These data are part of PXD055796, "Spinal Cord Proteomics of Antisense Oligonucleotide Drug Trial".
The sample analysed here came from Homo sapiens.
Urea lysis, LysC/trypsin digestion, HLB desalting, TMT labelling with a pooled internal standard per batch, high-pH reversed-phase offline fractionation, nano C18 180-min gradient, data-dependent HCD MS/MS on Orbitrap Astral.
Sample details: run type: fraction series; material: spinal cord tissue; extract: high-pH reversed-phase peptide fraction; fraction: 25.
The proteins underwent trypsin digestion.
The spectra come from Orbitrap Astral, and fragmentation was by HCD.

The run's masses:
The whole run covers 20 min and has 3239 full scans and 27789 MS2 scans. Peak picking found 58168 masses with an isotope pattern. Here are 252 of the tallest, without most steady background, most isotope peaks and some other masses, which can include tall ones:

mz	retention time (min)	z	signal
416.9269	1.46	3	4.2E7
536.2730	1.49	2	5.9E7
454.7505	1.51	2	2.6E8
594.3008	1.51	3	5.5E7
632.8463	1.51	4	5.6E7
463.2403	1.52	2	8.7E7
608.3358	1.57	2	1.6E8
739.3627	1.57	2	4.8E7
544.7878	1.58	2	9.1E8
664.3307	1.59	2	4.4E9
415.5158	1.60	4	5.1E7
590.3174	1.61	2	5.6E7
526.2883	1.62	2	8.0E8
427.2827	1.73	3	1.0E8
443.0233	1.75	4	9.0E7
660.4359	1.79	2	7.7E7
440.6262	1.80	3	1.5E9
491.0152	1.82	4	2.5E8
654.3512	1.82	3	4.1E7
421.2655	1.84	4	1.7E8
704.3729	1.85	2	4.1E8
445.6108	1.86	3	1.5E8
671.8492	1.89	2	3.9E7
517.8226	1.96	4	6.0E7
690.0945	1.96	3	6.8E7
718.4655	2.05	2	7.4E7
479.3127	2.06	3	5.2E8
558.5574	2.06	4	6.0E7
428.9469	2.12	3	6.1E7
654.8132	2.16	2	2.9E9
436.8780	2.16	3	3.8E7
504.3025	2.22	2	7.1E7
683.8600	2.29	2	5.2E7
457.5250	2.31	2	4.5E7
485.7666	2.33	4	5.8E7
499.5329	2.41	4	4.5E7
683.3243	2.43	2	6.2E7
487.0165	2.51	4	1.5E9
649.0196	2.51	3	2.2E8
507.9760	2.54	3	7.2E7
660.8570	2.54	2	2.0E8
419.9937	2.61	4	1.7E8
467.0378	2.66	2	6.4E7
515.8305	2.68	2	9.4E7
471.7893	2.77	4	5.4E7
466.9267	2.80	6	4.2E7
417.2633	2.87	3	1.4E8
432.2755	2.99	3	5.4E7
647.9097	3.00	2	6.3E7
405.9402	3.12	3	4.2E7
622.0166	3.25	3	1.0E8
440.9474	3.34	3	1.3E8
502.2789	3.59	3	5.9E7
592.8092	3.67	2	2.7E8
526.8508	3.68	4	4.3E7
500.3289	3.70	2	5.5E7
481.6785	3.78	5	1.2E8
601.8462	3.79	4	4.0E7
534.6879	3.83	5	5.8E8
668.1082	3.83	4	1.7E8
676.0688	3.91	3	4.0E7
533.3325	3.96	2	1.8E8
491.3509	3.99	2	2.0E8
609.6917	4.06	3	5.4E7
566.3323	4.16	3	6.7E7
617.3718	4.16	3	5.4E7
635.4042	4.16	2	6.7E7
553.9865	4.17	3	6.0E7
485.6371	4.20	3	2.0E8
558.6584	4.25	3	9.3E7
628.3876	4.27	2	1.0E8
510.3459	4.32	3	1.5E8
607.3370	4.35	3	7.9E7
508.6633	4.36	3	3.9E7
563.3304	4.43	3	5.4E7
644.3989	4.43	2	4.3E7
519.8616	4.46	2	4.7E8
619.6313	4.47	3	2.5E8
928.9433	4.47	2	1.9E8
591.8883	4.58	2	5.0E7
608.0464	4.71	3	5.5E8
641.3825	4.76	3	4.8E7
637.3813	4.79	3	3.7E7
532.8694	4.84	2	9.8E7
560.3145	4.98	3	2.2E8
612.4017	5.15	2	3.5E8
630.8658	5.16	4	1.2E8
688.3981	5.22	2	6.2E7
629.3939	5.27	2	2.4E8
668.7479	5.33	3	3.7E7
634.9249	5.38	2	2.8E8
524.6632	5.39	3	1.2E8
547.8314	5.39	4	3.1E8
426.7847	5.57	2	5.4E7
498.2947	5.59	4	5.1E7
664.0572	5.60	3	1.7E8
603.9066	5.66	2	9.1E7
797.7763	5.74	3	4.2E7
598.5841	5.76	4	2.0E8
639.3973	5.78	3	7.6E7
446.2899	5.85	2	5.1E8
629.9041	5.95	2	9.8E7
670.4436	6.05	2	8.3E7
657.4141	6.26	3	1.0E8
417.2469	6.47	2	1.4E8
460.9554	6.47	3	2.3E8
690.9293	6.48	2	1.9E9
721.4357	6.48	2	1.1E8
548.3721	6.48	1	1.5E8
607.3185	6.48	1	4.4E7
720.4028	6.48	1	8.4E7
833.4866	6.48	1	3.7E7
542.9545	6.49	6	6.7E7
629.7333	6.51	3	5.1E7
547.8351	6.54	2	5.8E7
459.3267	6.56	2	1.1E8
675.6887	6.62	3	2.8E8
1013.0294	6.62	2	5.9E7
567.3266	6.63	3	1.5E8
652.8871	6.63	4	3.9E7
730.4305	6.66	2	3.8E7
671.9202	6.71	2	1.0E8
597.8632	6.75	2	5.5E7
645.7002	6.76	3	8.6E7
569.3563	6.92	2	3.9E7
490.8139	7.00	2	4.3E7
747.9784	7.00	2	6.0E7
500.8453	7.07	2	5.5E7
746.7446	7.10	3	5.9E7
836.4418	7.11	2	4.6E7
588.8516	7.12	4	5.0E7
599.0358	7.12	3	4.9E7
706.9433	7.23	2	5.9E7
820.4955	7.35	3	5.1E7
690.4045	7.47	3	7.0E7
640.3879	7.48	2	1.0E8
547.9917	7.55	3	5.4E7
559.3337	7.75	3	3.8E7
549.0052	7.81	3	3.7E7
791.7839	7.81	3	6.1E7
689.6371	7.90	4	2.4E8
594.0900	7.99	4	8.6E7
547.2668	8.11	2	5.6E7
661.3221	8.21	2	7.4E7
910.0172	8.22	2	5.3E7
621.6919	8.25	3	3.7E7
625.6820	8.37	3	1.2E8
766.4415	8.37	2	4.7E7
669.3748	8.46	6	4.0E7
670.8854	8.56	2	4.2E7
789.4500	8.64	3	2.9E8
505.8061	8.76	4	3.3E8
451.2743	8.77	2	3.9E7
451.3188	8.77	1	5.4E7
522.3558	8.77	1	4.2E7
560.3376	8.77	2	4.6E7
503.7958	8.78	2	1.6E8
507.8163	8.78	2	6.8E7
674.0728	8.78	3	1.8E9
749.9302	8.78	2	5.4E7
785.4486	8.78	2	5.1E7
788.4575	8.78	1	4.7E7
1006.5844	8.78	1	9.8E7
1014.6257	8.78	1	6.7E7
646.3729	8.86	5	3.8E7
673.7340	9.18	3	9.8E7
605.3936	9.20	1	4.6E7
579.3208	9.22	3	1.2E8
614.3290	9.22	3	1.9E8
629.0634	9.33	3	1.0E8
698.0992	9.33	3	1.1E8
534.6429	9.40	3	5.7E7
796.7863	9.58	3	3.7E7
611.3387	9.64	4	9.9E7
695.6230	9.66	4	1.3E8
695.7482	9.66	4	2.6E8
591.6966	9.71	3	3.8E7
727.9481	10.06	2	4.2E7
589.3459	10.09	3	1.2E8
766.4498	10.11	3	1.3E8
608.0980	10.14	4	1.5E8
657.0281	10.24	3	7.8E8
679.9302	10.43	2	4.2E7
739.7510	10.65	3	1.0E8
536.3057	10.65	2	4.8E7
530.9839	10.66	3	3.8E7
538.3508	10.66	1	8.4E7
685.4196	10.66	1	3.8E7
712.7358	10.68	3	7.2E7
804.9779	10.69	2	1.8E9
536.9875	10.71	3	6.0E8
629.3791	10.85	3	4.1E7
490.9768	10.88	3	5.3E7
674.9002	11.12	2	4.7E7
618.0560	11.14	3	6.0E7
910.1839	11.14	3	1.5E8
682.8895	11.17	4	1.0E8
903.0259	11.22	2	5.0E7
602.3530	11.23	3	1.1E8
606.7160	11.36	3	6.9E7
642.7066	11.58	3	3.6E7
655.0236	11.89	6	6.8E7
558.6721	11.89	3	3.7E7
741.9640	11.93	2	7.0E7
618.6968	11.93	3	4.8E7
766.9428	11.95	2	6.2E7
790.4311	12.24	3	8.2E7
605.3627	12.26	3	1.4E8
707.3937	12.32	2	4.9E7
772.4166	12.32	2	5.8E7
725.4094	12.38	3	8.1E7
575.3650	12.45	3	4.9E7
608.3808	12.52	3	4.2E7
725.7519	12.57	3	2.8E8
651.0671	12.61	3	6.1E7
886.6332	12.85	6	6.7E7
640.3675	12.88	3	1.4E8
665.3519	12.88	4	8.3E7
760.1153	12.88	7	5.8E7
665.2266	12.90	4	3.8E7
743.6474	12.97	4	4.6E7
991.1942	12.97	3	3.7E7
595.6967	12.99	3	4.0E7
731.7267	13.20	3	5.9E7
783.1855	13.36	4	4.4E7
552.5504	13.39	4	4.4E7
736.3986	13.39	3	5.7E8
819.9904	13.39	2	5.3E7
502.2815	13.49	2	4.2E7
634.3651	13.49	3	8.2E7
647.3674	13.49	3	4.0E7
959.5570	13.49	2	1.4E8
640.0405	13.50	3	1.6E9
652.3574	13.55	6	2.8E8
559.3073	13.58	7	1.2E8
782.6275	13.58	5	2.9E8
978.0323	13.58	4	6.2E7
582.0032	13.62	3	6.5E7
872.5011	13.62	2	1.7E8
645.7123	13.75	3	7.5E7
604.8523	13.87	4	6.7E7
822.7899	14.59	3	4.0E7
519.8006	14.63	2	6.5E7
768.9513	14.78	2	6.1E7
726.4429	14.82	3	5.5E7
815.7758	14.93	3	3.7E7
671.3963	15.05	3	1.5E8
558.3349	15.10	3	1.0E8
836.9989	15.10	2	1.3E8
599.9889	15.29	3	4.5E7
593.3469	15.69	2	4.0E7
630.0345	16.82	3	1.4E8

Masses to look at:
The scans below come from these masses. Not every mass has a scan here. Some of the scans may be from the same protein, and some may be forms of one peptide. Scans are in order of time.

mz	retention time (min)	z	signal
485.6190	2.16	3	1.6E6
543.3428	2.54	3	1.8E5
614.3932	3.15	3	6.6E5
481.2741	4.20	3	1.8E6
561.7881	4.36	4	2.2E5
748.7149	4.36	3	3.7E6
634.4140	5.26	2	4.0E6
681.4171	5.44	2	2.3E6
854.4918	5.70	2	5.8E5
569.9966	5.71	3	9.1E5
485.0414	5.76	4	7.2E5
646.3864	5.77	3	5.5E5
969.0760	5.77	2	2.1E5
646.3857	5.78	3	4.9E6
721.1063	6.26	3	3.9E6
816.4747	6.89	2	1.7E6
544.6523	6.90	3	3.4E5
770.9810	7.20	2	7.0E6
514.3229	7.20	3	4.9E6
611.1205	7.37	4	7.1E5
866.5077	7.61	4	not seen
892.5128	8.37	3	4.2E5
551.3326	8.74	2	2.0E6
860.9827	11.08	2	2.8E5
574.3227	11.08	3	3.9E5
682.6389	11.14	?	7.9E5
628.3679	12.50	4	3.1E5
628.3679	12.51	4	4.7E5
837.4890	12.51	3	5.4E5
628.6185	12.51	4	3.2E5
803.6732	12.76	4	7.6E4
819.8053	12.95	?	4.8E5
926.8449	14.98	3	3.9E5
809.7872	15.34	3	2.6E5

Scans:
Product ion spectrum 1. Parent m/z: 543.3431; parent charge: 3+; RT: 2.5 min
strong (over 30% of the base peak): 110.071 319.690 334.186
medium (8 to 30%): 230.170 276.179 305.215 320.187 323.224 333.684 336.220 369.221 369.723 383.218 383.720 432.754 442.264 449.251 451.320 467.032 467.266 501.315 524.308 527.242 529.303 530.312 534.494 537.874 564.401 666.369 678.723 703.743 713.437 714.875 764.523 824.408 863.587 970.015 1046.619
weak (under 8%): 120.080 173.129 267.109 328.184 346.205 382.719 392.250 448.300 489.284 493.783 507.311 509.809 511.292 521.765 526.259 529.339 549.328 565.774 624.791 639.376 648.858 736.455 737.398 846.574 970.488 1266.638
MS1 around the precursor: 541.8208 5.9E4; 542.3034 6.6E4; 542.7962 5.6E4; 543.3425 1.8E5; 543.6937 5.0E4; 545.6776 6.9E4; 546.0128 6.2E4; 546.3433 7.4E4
Marked peaks: y1 at 451.320, y2 at 564.401, y4 at 764.523, y5 at 863.587, b1 at 392.250, b2 at 529.303, b3 at 666.369, b3^2 at 333.684, b4^2 at 383.218, b5^2 at 432.754, y5-NH3 at 846.574, b2-H2O at 511.292, b6-H2O^2 at 467.266, b7-H2O at 1046.619, a2 at 501.315, imm(H) at 110.071, whole tag at 305.215
Top hit: (+304.21)-SHHVVSLLK(+304.21) - high, 99%
From: Long-chain fatty acid transport protein 6 (SLC27A6, Q9Y2P4)

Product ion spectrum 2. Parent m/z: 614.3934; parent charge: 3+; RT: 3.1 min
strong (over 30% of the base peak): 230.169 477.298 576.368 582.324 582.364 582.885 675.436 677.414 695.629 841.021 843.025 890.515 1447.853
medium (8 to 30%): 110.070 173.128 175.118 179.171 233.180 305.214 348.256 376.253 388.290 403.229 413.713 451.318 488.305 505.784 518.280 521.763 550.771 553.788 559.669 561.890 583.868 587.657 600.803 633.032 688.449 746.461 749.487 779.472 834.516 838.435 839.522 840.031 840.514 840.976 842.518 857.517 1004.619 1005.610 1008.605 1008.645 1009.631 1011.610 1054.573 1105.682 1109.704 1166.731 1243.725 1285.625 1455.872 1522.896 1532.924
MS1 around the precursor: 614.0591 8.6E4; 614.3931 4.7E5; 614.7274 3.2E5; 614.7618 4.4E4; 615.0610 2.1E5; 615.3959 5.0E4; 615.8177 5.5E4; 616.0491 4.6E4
Marked peaks: y1 at 451.318, y3 at 677.414, y4 at 1109.704, y5 at 1166.731, y5^2 at 583.868, b1 at 376.253, b2 at 477.298, b3 at 576.368, b4 at 675.436, b6^2 at 582.885, a1 at 348.256, whole tag at 305.214
Top hit: (+304.21)-ATVVGK(+304.21)PEK(+304.21) - high, 99%
From: Haloacid dehalogenase-like hydrolase domain-containing protein 2 (HDHD2, Q9H0R4)

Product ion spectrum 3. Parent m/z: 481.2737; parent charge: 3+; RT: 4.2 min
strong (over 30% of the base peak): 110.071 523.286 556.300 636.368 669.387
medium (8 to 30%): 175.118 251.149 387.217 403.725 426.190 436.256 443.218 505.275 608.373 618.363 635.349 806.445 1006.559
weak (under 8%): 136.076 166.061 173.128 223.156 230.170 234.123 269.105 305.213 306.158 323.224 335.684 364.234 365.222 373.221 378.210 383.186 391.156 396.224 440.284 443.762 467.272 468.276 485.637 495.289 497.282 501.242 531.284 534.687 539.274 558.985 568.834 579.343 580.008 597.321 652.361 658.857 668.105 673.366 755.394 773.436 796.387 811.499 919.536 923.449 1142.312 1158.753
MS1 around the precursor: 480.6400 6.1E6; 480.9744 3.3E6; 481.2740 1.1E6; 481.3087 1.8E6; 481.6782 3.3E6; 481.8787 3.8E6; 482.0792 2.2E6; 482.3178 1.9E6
Marked peaks: y1 at 175.118, y2 at 306.158, y3 at 443.218, y4 at 556.300, y5 at 669.387, y6 at 806.445, y6^2 at 403.725, y7 at 919.536, y8 at 1006.559, b1 at 436.256, b2 at 523.286, b3 at 636.368, b4 at 773.436, b4^2 at 387.217, b5^2 at 443.762, b7^2 at 568.834, y3-NH3 at 426.190, y4-NH3 at 539.274, y5-NH3 at 652.361, b2-H2O at 505.275, b3-H2O at 618.363, b4-H2O^2 at 378.210, a2 at 495.289, a3 at 608.373, int(IH-CO) at 223.156, int(IH) at 251.149, int(HM) at 269.105, int(IHL) at 364.234, imm(H) at 110.071, whole tag at 305.213
Top hit: (+304.21)-MSIHLIHMR - high, 99%
From: HIG1 domain family member 1A, mitochondrial (HIGD1A, Q9Y241) (or a close relative)

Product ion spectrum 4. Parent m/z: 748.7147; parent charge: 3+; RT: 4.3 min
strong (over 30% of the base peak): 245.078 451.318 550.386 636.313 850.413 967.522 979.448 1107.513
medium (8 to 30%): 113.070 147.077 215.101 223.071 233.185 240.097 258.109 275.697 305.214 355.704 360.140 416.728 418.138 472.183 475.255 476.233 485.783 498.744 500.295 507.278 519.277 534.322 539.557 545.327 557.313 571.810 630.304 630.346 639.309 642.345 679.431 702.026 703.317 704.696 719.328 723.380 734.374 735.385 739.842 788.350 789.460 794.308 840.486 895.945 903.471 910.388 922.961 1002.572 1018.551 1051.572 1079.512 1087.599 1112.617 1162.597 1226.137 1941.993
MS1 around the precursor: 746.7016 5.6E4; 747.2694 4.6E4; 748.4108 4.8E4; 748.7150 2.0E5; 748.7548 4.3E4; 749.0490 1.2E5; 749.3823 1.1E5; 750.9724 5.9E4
Marked peaks: y1 at 451.318, y2 at 550.386, y2^2 at 275.697, y3 at 679.431, y5 at 967.522, b2 at 507.278, b3 at 636.313, b4 at 735.385, b5 at 850.413, b6 at 979.448, b7 at 1107.513, y5-H2O^2 at 475.255, a7 at 1079.512, int(VD) at 215.101, int(EQ-H2O) at 240.097, int(DE) at 245.078, int(EQ) at 258.109, int(C(+57.02)QE) at 418.138, whole tag at 305.214
Top hit: (+304.21)-SDEVDEQVAC(+57.02)QEVK(+304.21) - high, 99%
From: A-kinase anchor protein 12 (AKAP12, Q02952)

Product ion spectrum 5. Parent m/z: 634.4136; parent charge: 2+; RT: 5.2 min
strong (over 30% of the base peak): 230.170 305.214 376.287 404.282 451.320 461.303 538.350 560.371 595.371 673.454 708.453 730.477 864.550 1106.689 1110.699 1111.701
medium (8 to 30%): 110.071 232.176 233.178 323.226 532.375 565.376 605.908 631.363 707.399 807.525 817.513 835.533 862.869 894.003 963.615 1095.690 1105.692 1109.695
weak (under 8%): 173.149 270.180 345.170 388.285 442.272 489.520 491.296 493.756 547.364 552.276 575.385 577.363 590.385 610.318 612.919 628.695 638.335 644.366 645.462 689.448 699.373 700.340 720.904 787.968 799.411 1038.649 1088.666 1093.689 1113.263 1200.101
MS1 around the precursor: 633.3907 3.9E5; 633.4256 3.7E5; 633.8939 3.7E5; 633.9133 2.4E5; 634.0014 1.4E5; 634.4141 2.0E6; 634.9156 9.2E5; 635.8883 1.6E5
Marked peaks: y1 at 451.320, y2 at 538.350, y3 at 595.371, y4 at 708.453, y5 at 807.525, y6 at 864.550, b1 at 404.282, b2 at 461.303, b3 at 560.371, b4 at 673.454, b5 at 730.477, b6 at 817.513, y3-H2O at 577.363, a1 at 376.287, a3 at 532.375, a4 at 645.462, int(GVL) at 270.180, whole tag at 305.214
Top hit: (+304.21)-VGVLGSK(+304.21) - high, 99%
From: N(G),N(G)-dimethylarginine dimethylaminohydrolase 1 (DDAH1, O94760)

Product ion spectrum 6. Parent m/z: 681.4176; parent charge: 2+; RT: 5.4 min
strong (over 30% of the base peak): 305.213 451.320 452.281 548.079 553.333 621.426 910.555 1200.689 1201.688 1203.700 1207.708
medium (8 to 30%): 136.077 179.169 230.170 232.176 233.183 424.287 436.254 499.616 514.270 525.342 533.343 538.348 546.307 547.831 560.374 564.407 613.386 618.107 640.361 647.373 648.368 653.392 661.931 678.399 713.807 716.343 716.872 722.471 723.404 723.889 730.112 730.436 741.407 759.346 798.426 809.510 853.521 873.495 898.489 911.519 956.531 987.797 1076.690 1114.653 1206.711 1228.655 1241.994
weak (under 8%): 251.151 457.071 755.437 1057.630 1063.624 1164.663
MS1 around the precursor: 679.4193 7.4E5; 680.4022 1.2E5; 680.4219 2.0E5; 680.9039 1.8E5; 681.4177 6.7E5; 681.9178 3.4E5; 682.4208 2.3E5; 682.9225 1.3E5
Marked peaks: y1 at 451.320, y2 at 564.407, y3 at 621.426, y4 at 722.471, y5 at 809.510, y6 at 910.555, b1 at 452.281, b2 at 553.333, b3 at 640.361, b4 at 741.407, b5 at 798.426, b6 at 911.519, b4-H2O at 723.404, a1 at 424.287, a2 at 525.342, whole tag at 305.213
Top hit: (+304.21)-FTSTGLK(+304.21) - high, 99%
From: A-kinase anchor protein 12 (AKAP12, Q02952)

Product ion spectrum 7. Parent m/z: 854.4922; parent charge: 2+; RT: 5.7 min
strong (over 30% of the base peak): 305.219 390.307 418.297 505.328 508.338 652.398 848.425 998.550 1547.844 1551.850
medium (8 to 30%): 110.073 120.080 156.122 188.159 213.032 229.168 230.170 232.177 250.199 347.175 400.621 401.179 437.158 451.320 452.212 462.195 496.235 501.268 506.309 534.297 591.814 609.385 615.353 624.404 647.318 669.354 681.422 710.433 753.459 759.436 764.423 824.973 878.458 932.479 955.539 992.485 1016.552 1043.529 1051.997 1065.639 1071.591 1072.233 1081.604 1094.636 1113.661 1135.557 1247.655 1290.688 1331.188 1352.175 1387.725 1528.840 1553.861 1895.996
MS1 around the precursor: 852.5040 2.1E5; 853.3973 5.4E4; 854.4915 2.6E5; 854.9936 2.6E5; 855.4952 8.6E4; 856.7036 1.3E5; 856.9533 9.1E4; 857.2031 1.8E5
Marked peaks: y1 at 451.320, y2 at 508.338, y3 at 609.385, y4 at 710.433, y7 at 955.539, y10 at 1290.688, b1 at 418.297, b2 at 505.328, b3 at 652.398, b4 at 753.459, b7 at 998.550, b8-H2O at 1081.604, a1 at 390.307, a3 at 624.404, imm(F) at 120.080
Top hit: (+304.21)-ISFTGSTTTGK(+304.21) - high, 99%
From: Succinate-semialdehyde dehydrogenase, mitochondrial (ALDH5A1, P51649)

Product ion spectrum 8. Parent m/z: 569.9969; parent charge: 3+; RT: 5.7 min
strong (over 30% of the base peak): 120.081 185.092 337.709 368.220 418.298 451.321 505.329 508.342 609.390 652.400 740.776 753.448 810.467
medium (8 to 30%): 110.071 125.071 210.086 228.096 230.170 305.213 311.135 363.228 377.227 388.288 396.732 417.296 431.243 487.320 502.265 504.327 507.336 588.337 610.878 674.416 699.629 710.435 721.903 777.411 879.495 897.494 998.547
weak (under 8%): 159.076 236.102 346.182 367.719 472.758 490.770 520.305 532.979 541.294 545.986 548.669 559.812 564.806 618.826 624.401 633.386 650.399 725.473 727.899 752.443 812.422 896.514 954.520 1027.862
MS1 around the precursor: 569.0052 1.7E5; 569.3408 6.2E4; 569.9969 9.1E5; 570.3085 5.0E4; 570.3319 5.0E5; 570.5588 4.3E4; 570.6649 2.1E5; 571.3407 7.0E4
The same neutral mass as scan 7, in a different charge state and at about the same time. Recurring here: scan 7's b2, b3, b4, b7, y1, y2, y3 and y4.
Marked peaks: y1 at 451.321, y2 at 508.342, y3 at 609.390, y4 at 710.435, b1 at 418.298, b2 at 505.329, b3 at 652.400, b4 at 753.448, b5 at 810.467, b6 at 897.494, b7 at 998.547, b2-H2O at 487.320, b6-H2O at 879.495, a3 at 624.401, int(TG) at 159.076, imm(F) at 120.081, whole tag at 305.213
Top hit: (+304.21)-ISFTGSTTTGK(+304.21) - high, 99%
From: Succinate-semialdehyde dehydrogenase, mitochondrial (ALDH5A1, P51649)

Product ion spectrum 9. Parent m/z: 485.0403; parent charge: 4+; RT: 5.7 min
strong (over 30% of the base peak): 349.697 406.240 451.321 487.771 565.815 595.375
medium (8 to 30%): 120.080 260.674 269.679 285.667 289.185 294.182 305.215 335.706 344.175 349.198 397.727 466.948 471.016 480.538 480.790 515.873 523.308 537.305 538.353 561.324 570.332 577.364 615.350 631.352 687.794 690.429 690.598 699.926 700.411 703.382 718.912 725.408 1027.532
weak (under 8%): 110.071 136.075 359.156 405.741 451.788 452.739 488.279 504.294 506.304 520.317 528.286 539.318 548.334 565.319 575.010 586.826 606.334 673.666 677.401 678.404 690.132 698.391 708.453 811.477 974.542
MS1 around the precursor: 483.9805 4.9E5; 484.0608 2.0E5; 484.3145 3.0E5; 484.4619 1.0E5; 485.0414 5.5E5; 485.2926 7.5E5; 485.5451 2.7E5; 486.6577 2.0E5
Relative to scan 5, the neutral mass is about 669.32 Da heavier. Recurring here: that scan's y1, y2, y3 and y4.
Marked peaks: y1 at 451.321, y2 at 538.353, y2^2 at 269.679, y3 at 595.375, y4 at 708.453, b2 at 570.332, b2^2 at 285.667, b3 at 698.391, b3^2 at 349.697, b4 at 811.477, b4^2 at 406.240, b5 at 974.542, b5^2 at 487.771, b6^2 at 537.305, b7^2 at 565.815, b8^2 at 615.350, b10^2 at 700.411, y2-H2O^2 at 260.674, y3-H2O at 577.364, y3-H2O^2 at 289.185, b4-NH3^2 at 397.727, precursor-H2O^4 at 480.538, precursor-NH3^4 at 480.790, imm(H) at 110.071, imm(Y) at 136.075, whole tag at 305.215
Top hit: (+304.21)-QHQLYVGVLGSK(+304.21) - high, 98%
From: N(G),N(G)-dimethylarginine dimethylaminohydrolase 1 (DDAH1, O94760)

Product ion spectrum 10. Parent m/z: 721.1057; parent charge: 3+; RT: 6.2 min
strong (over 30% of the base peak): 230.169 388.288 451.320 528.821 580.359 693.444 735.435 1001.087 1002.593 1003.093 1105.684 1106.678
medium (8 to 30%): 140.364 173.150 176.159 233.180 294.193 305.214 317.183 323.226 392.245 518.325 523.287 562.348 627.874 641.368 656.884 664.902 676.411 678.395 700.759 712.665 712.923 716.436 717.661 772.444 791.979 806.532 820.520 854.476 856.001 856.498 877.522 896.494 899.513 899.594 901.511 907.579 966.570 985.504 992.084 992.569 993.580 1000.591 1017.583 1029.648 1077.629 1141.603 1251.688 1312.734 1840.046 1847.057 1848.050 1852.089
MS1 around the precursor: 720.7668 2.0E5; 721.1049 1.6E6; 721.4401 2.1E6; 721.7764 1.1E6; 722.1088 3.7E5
Marked peaks: y1 at 451.320, y2 at 580.359, y3 at 693.444, y4 at 806.532, y5 at 907.579, y7 at 1105.684, b1 at 392.245, b2 at 523.287, b4^2 at 528.821, b6^2 at 627.874, b7^2 at 678.395, b10^2 at 856.001, y2-H2O at 562.348, y3-NH3 at 676.411, whole tag at 305.214, y7 isotope at 1106.678
Top hit: (+304.21)-SMTK(+304.21)PTTIIEK(+304.21) - high, 99%
From: Fatty acid-binding protein, heart (FABP3, P05413)

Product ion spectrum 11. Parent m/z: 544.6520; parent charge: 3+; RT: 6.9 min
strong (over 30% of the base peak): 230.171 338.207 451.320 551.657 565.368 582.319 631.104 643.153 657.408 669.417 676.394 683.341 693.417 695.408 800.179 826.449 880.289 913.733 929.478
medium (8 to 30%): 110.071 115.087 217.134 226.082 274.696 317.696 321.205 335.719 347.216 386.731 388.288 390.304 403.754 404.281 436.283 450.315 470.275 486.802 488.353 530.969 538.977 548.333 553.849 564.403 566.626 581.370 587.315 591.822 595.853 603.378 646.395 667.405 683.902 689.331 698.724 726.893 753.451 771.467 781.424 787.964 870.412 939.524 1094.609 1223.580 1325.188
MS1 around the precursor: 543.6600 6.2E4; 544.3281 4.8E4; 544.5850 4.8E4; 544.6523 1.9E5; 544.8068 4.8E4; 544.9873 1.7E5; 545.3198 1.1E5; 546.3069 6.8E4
Marked peaks: y1 at 451.320, y2 at 565.368, y3 at 693.417, y3^2 at 347.216, y4^2 at 403.754, b2 at 582.319, b3 at 695.408, b4 at 826.449, b5 at 939.524, y2-NH3 at 548.333, y3-NH3 at 676.394, a3 at 667.405, precursor-NH3^3 at 538.977
Top hit: (+304.21)-YNLMIQNK(+304.21) - high, 99%
From: Succinate-semialdehyde dehydrogenase, mitochondrial (ALDH5A1, P51649)

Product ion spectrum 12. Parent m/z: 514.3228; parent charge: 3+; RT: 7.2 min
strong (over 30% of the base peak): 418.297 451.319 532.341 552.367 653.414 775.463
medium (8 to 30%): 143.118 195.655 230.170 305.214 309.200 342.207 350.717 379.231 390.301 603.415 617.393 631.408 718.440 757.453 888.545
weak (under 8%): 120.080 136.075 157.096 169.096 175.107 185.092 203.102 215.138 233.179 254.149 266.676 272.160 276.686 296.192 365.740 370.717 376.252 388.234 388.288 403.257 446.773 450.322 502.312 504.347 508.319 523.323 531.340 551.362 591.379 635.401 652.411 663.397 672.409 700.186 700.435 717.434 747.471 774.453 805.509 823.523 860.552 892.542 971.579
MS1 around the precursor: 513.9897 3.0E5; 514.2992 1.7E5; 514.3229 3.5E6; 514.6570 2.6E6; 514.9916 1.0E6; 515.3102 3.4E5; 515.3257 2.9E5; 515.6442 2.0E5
Marked peaks: y1 at 451.319, y2 at 552.367, y2^2 at 276.686, y3 at 653.414, y5 at 823.523, b1 at 418.297, b2 at 532.341, b3 at 631.408, b4 at 718.440, b5 at 775.463, b6 at 888.545, y3-H2O at 635.401, y5-H2O at 805.509, y5-H2O^2 at 403.257, y6-H2O at 892.542, y6-H2O^2 at 446.773, b4-H2O at 700.435, b5-H2O at 757.453, b7-H2O at 971.579, a1 at 390.301, a2 at 504.347, a3 at 603.415, a5 at 747.471, a6 at 860.552, precursor-H2O^3 at 508.319, int(TT-CO) at 175.107, int(TT-H2O) at 185.092, int(TT) at 203.102, int(LT) at 215.138, int(GLT-H2O) at 254.149, int(GLT) at 272.160, whole tag at 305.214
Top hit: (+304.21)-INVSGLTTK(+304.21) - high, 99%
From: Aspartate aminotransferase, cytoplasmic (GOT1, P17174)

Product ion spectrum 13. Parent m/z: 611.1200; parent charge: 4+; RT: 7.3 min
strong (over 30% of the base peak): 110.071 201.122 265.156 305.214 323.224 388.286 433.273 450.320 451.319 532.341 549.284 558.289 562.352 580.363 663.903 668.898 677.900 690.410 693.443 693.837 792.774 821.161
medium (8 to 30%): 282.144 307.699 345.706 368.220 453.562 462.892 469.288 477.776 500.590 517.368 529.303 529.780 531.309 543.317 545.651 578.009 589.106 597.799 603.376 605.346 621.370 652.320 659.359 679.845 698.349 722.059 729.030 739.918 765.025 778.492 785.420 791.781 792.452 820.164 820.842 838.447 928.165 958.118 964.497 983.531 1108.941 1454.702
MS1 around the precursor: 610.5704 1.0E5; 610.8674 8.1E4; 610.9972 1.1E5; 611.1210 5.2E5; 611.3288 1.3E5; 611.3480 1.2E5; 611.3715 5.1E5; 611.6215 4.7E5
Marked peaks: y1 at 451.319, y2 at 580.363, y3 at 693.443, b1 at 433.273, b2 at 532.341, b3 at 603.376, b4 at 690.410, b7^2 at 668.898, y2-H2O at 562.352, whole tag at 305.214
Top hit: (+304.21)-QVASMT(-18.01)K(+304.21)PTTIIEK(+304.21) - low, 40%; (+304.21)-QVASMTK(+304.21)PT(-18.01)TIIEK(+304.21) - very low, 25%; (+304.21)-QVASMTK(+304.21)PTT(-18.01)IIEK(+304.21) - very low, 25%
From: Fatty acid-binding protein, heart (FABP3, P05413)

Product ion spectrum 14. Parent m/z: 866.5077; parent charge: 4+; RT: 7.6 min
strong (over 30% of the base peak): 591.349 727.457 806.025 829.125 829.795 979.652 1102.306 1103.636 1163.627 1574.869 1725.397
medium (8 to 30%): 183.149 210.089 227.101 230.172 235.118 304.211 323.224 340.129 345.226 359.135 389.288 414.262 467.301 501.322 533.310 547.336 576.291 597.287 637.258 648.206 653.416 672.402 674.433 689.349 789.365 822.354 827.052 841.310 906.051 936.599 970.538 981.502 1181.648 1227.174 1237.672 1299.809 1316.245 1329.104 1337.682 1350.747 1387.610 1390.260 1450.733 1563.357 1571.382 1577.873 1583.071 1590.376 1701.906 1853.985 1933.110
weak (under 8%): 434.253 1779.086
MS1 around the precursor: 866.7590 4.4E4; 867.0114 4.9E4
Marked peaks: y2^2 at 304.211, y6^2 at 533.310, y8 at 1237.672, y9 at 1350.747, y13 at 1853.985, b1 at 434.253, b2 at 547.336, b3 at 979.652, y3-NH3^2 at 345.226, y7-NH3 at 1163.627
Top hit: (+304.21)-ELK(+304.21)PTK(+304.21)PMQFLGDEETVRK(+304.21) - fairly high, 90%
From: Phosphoglycerate mutase 2 (PGAM2, P15259)

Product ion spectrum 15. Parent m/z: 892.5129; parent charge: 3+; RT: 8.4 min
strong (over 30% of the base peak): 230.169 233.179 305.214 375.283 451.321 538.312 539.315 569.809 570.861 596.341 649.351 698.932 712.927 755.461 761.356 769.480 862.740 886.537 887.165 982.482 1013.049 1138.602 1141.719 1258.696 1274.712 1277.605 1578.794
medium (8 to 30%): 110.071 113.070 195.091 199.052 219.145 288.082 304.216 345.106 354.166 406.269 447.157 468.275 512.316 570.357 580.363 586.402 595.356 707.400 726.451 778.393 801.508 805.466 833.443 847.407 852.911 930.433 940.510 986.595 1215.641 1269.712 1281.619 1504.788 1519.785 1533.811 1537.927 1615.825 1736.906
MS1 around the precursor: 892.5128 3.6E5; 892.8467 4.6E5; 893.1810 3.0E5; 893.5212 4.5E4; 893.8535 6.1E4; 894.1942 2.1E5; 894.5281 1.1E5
Marked peaks: y1 at 451.321, y5 at 940.510, y7 at 1138.602, y7^2 at 569.809, b1 at 468.275, b2 at 539.315, b3 at 596.341, b5 at 1141.719, b8^2 at 712.927, b9 at 1537.927, b9^2 at 769.480, b13^2 at 1013.049, whole tag at 305.214
Top hit: (+304.21)-YAGLK(+304.21)PGELPTC(+57.02)ESLK(+304.21) - high, 99%
From: Phosphoglycerate mutase 2 (PGAM2, P15259)

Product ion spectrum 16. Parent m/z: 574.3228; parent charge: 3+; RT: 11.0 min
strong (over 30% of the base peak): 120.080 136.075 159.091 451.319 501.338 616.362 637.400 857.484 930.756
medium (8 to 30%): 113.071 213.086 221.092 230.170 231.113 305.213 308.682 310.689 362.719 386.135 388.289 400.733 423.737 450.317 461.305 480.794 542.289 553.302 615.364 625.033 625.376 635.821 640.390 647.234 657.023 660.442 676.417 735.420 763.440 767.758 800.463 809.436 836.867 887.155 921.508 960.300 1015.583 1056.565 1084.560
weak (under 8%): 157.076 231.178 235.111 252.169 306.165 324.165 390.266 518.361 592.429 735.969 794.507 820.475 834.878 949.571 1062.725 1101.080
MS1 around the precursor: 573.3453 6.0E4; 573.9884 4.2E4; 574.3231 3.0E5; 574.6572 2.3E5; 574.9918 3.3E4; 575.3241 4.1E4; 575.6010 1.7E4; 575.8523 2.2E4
Marked peaks: y1 at 451.319, y2 at 637.400, y3 at 800.463, y3^2 at 400.733, y4 at 857.484, y6^2 at 553.302, b2 at 501.338, b3 at 616.362, b4 at 763.440, b6 at 921.508, b7 at 1084.560, y2-NH3^2 at 310.689, a7 at 1056.565, int(GY) at 221.092, imm(F) at 120.080, imm(Y) at 136.075, imm(W) at 159.091, whole tag at 305.213
Top hit: (+304.21)-PVDFTGYWK(+304.21) - high, 99%
From: Retinol-binding protein 1 (RBP1, P09455)

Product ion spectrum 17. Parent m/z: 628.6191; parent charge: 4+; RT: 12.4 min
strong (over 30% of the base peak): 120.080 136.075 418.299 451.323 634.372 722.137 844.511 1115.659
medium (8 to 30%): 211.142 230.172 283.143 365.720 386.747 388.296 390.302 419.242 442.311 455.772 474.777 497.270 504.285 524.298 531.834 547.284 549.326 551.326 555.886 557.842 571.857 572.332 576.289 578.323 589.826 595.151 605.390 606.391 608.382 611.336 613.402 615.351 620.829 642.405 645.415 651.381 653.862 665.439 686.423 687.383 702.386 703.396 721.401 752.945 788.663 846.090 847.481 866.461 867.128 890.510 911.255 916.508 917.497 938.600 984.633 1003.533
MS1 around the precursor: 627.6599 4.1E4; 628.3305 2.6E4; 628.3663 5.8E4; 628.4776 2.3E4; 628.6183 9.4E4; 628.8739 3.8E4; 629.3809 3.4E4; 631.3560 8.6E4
Marked peaks: y1 at 451.323, y2^2 at 442.311, y4^2 at 555.886, y5^2 at 613.402, y9^2 at 890.510, b1 at 418.299, b3 at 634.372, b5 at 844.511, a1 at 390.302, imm(F) at 120.080, imm(Y) at 136.075
Top hit: (+304.21)-ISEPLYFMDNLK(+304.21)K(+304.21) at M+1 - high, 99%
From: Long-chain fatty acid transport protein 6 (SLC27A6, Q9Y2P4)

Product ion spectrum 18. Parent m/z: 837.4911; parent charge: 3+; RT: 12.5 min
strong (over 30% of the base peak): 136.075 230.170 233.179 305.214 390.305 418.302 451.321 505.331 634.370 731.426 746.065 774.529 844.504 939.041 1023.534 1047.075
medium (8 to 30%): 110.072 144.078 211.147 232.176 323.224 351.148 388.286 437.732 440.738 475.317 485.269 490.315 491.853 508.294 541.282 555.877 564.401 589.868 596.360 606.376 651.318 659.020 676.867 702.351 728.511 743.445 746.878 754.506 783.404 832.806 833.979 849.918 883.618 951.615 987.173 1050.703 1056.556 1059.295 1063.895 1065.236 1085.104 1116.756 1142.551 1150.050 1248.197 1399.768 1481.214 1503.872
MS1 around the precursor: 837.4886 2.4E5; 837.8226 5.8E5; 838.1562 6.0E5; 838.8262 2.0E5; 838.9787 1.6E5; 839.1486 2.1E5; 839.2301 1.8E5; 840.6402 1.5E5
Marked peaks: y1 at 451.321, y2 at 883.618, y4^2 at 555.877, y7 at 1503.872, y8^2 at 833.979, y10^2 at 939.041, y12^2 at 1047.075, b1 at 418.302, b2 at 505.331, b3 at 634.370, b4 at 731.426, b5 at 844.504, y7-H2O^2 at 743.445, a1 at 390.305, a3 at 606.376, imm(Y) at 136.075, whole tag at 305.214
Top hit: (+304.21)-ISEPLYFMDNLK(+304.21)K(+304.21) - high, 99%
From: Long-chain fatty acid transport protein 6 (SLC27A6, Q9Y2P4)

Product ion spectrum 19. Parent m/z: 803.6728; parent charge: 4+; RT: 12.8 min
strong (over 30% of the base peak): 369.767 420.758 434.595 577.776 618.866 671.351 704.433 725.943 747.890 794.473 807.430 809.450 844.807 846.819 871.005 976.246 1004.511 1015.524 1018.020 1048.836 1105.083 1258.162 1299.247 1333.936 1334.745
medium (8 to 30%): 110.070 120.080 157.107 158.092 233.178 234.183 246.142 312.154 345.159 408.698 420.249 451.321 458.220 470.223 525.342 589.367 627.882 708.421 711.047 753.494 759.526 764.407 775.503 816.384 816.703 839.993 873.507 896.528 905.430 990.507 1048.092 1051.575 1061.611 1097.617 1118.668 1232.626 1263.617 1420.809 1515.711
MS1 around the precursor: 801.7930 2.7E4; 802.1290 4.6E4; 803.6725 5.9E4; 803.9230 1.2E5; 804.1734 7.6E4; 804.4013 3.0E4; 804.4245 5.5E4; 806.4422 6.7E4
Marked peaks: y6 at 816.384, y6^2 at 408.698, b5^2 at 627.882, b7^2 at 725.943, b9^2 at 839.993, y1-H2O at 157.107, y1-NH3 at 158.092, y9-H2O^2 at 577.776, b16-H2O^2 at 1258.162, imm(H) at 110.070, imm(F) at 120.080
Top hit: (+304.21)-LLC(+57.02)MK(+304.21)PVVEETMQDIHFHYGR - low, 60%
From: Antiviral innate immune response effector IFIT1 (IFIT1, P09914), if the peptide is right

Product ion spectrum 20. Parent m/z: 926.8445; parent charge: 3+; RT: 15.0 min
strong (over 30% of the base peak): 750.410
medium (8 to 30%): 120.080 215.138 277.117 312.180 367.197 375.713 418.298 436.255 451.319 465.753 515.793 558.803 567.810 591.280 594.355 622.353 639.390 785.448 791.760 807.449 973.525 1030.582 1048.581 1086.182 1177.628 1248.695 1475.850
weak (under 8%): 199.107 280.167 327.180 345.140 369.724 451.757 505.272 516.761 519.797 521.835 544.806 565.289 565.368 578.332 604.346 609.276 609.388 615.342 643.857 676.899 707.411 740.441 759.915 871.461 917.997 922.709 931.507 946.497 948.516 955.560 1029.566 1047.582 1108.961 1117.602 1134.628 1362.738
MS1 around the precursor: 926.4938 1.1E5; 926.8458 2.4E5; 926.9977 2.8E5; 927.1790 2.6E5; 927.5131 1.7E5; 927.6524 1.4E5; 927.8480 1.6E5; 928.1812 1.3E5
Marked peaks: -
Top hit: unassigned

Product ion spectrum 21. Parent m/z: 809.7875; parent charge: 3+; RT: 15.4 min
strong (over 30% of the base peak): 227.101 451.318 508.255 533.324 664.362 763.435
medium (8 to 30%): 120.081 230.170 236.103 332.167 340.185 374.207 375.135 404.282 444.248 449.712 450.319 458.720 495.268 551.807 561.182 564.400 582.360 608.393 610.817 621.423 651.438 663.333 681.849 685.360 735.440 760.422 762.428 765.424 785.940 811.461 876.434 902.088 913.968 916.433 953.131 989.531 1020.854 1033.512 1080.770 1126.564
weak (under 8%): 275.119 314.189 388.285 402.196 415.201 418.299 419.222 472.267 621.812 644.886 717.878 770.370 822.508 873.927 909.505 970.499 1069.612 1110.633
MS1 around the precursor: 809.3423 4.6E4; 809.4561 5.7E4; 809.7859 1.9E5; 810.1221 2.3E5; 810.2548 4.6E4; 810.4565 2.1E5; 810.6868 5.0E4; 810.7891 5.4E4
Marked peaks: y1 at 451.318, y2 at 564.400, y3 at 651.438, y4 at 811.461, b1 at 418.299, b2 at 533.324, b3 at 664.362, b4 at 763.435, b6 at 989.531, a4 at 735.440, int(PEL) at 340.185, int(LSSN) at 402.196
Top hit: (+304.21)-IDMVPELLSSNLC(+57.02)SLK(+304.21) - high, 99%
From: Exosome complex exonuclease RRP44 (DIS3, Q9Y2L1)

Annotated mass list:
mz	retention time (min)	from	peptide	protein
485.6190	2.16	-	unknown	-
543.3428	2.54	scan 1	(+304.21)-SHHVVSLLK(+304.21)	SLC27A6
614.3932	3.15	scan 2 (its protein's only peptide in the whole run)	(+304.21)-ATVVGK(+304.21)PEK(+304.21)	HDHD2 (rests on one peptide)
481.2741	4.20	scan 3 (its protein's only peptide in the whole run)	(+304.21)-MSIHLIHMR	HIGD1A (or a close relative) (rests on one peptide)
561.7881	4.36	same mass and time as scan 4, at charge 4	(+304.21)-SDEVDEQVAC(+57.02)QEVK(+304.21)	AKAP12
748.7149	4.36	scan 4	(+304.21)-SDEVDEQVAC(+57.02)QEVK(+304.21)	AKAP12
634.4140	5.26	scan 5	(+304.21)-VGVLGSK(+304.21)	DDAH1
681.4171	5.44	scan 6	(+304.21)-FTSTGLK(+304.21)	AKAP12
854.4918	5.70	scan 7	(+304.21)-ISFTGSTTTGK(+304.21)	ALDH5A1
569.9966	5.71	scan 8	(+304.21)-ISFTGSTTTGK(+304.21)	ALDH5A1
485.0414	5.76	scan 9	(+304.21)-QHQLYVGVLGSK(+304.21)	DDAH1
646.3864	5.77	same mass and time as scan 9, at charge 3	(+304.21)-QHQLYVGVLGSK(+304.21)	DDAH1
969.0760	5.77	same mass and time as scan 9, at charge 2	(+304.21)-QHQLYVGVLGSK(+304.21)	DDAH1
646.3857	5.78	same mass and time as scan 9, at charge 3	(+304.21)-QHQLYVGVLGSK(+304.21)	DDAH1
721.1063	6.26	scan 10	(+304.21)-SMTK(+304.21)PTTIIEK(+304.21)	FABP3
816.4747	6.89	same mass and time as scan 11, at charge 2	(+304.21)-YNLMIQNK(+304.21)	ALDH5A1
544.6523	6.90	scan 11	(+304.21)-YNLMIQNK(+304.21)	ALDH5A1
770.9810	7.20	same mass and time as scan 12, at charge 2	(+304.21)-INVSGLTTK(+304.21)	GOT1
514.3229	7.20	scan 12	(+304.21)-INVSGLTTK(+304.21)	GOT1
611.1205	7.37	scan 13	(+304.21)-QVASMT(-18.01)K(+304.21)PTTIIEK(+304.21) (site uncertain)	FABP3
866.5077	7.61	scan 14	(+304.21)-ELK(+304.21)PTK(+304.21)PMQFLGDEETVRK(+304.21)	PGAM2
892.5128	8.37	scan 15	(+304.21)-YAGLK(+304.21)PGELPTC(+57.02)ESLK(+304.21)	PGAM2
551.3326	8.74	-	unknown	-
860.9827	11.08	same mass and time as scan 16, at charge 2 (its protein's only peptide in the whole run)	(+304.21)-PVDFTGYWK(+304.21)	RBP1 (rests on one peptide)
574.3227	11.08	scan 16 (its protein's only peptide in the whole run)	(+304.21)-PVDFTGYWK(+304.21)	RBP1 (rests on one peptide)
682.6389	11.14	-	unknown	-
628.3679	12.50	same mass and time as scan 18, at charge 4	(+304.21)-ISEPLYFMDNLK(+304.21)K(+304.21)	SLC27A6
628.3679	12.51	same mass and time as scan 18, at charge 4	(+304.21)-ISEPLYFMDNLK(+304.21)K(+304.21)	SLC27A6
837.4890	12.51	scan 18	(+304.21)-ISEPLYFMDNLK(+304.21)K(+304.21)	SLC27A6
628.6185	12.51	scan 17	(+304.21)-ISEPLYFMDNLK(+304.21)K(+304.21) at M+1	SLC27A6
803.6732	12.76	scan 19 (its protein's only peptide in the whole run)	(+304.21)-LLC(+57.02)MK(+304.21)PVVEETMQDIHFHYGR (uncertain)	IFIT1, if the peptide is right (rests on one peptide)
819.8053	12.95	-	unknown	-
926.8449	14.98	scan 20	unknown	-
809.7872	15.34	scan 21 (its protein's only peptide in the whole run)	(+304.21)-IDMVPELLSSNLC(+57.02)SLK(+304.21)	DIS3 (rests on one peptide)

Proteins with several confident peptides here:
- Scans 1, 17 and 18: 2 peptides of Long-chain fatty acid transport protein 6 (SLC27A6, Q9Y2P4). These scans cover residues 208-216 and 587-599 of its 619 residues.
- Scans 4 and 6: 2 peptides of A-kinase anchor protein 12 (AKAP12, Q02952). These scans cover residues 520-526 and 1512-1525 of its 1782 residues.
- Scans 5 and 9: 2 peptides of N(G),N(G)-dimethylarginine dimethylaminohydrolase 1 (DDAH1, O94760). These scans cover residues 46-57 of its 285 residues.
- Scans 7, 8 and 11: 2 peptides of Succinate-semialdehyde dehydrogenase, mitochondrial (ALDH5A1, P51649). These scans cover residues 128-135 and 280-290 of its 535 residues.
- Scans 10 and 13: 2 peptides of Fatty acid-binding protein, heart (FABP3, P05413). These scans cover residues 32-45 of its 133 residues.
- Scans 14 and 15: 2 peptides of Phosphoglycerate mutase 2 (PGAM2, P15259). These scans cover residues 142-157 and 223-241 of its 253 residues.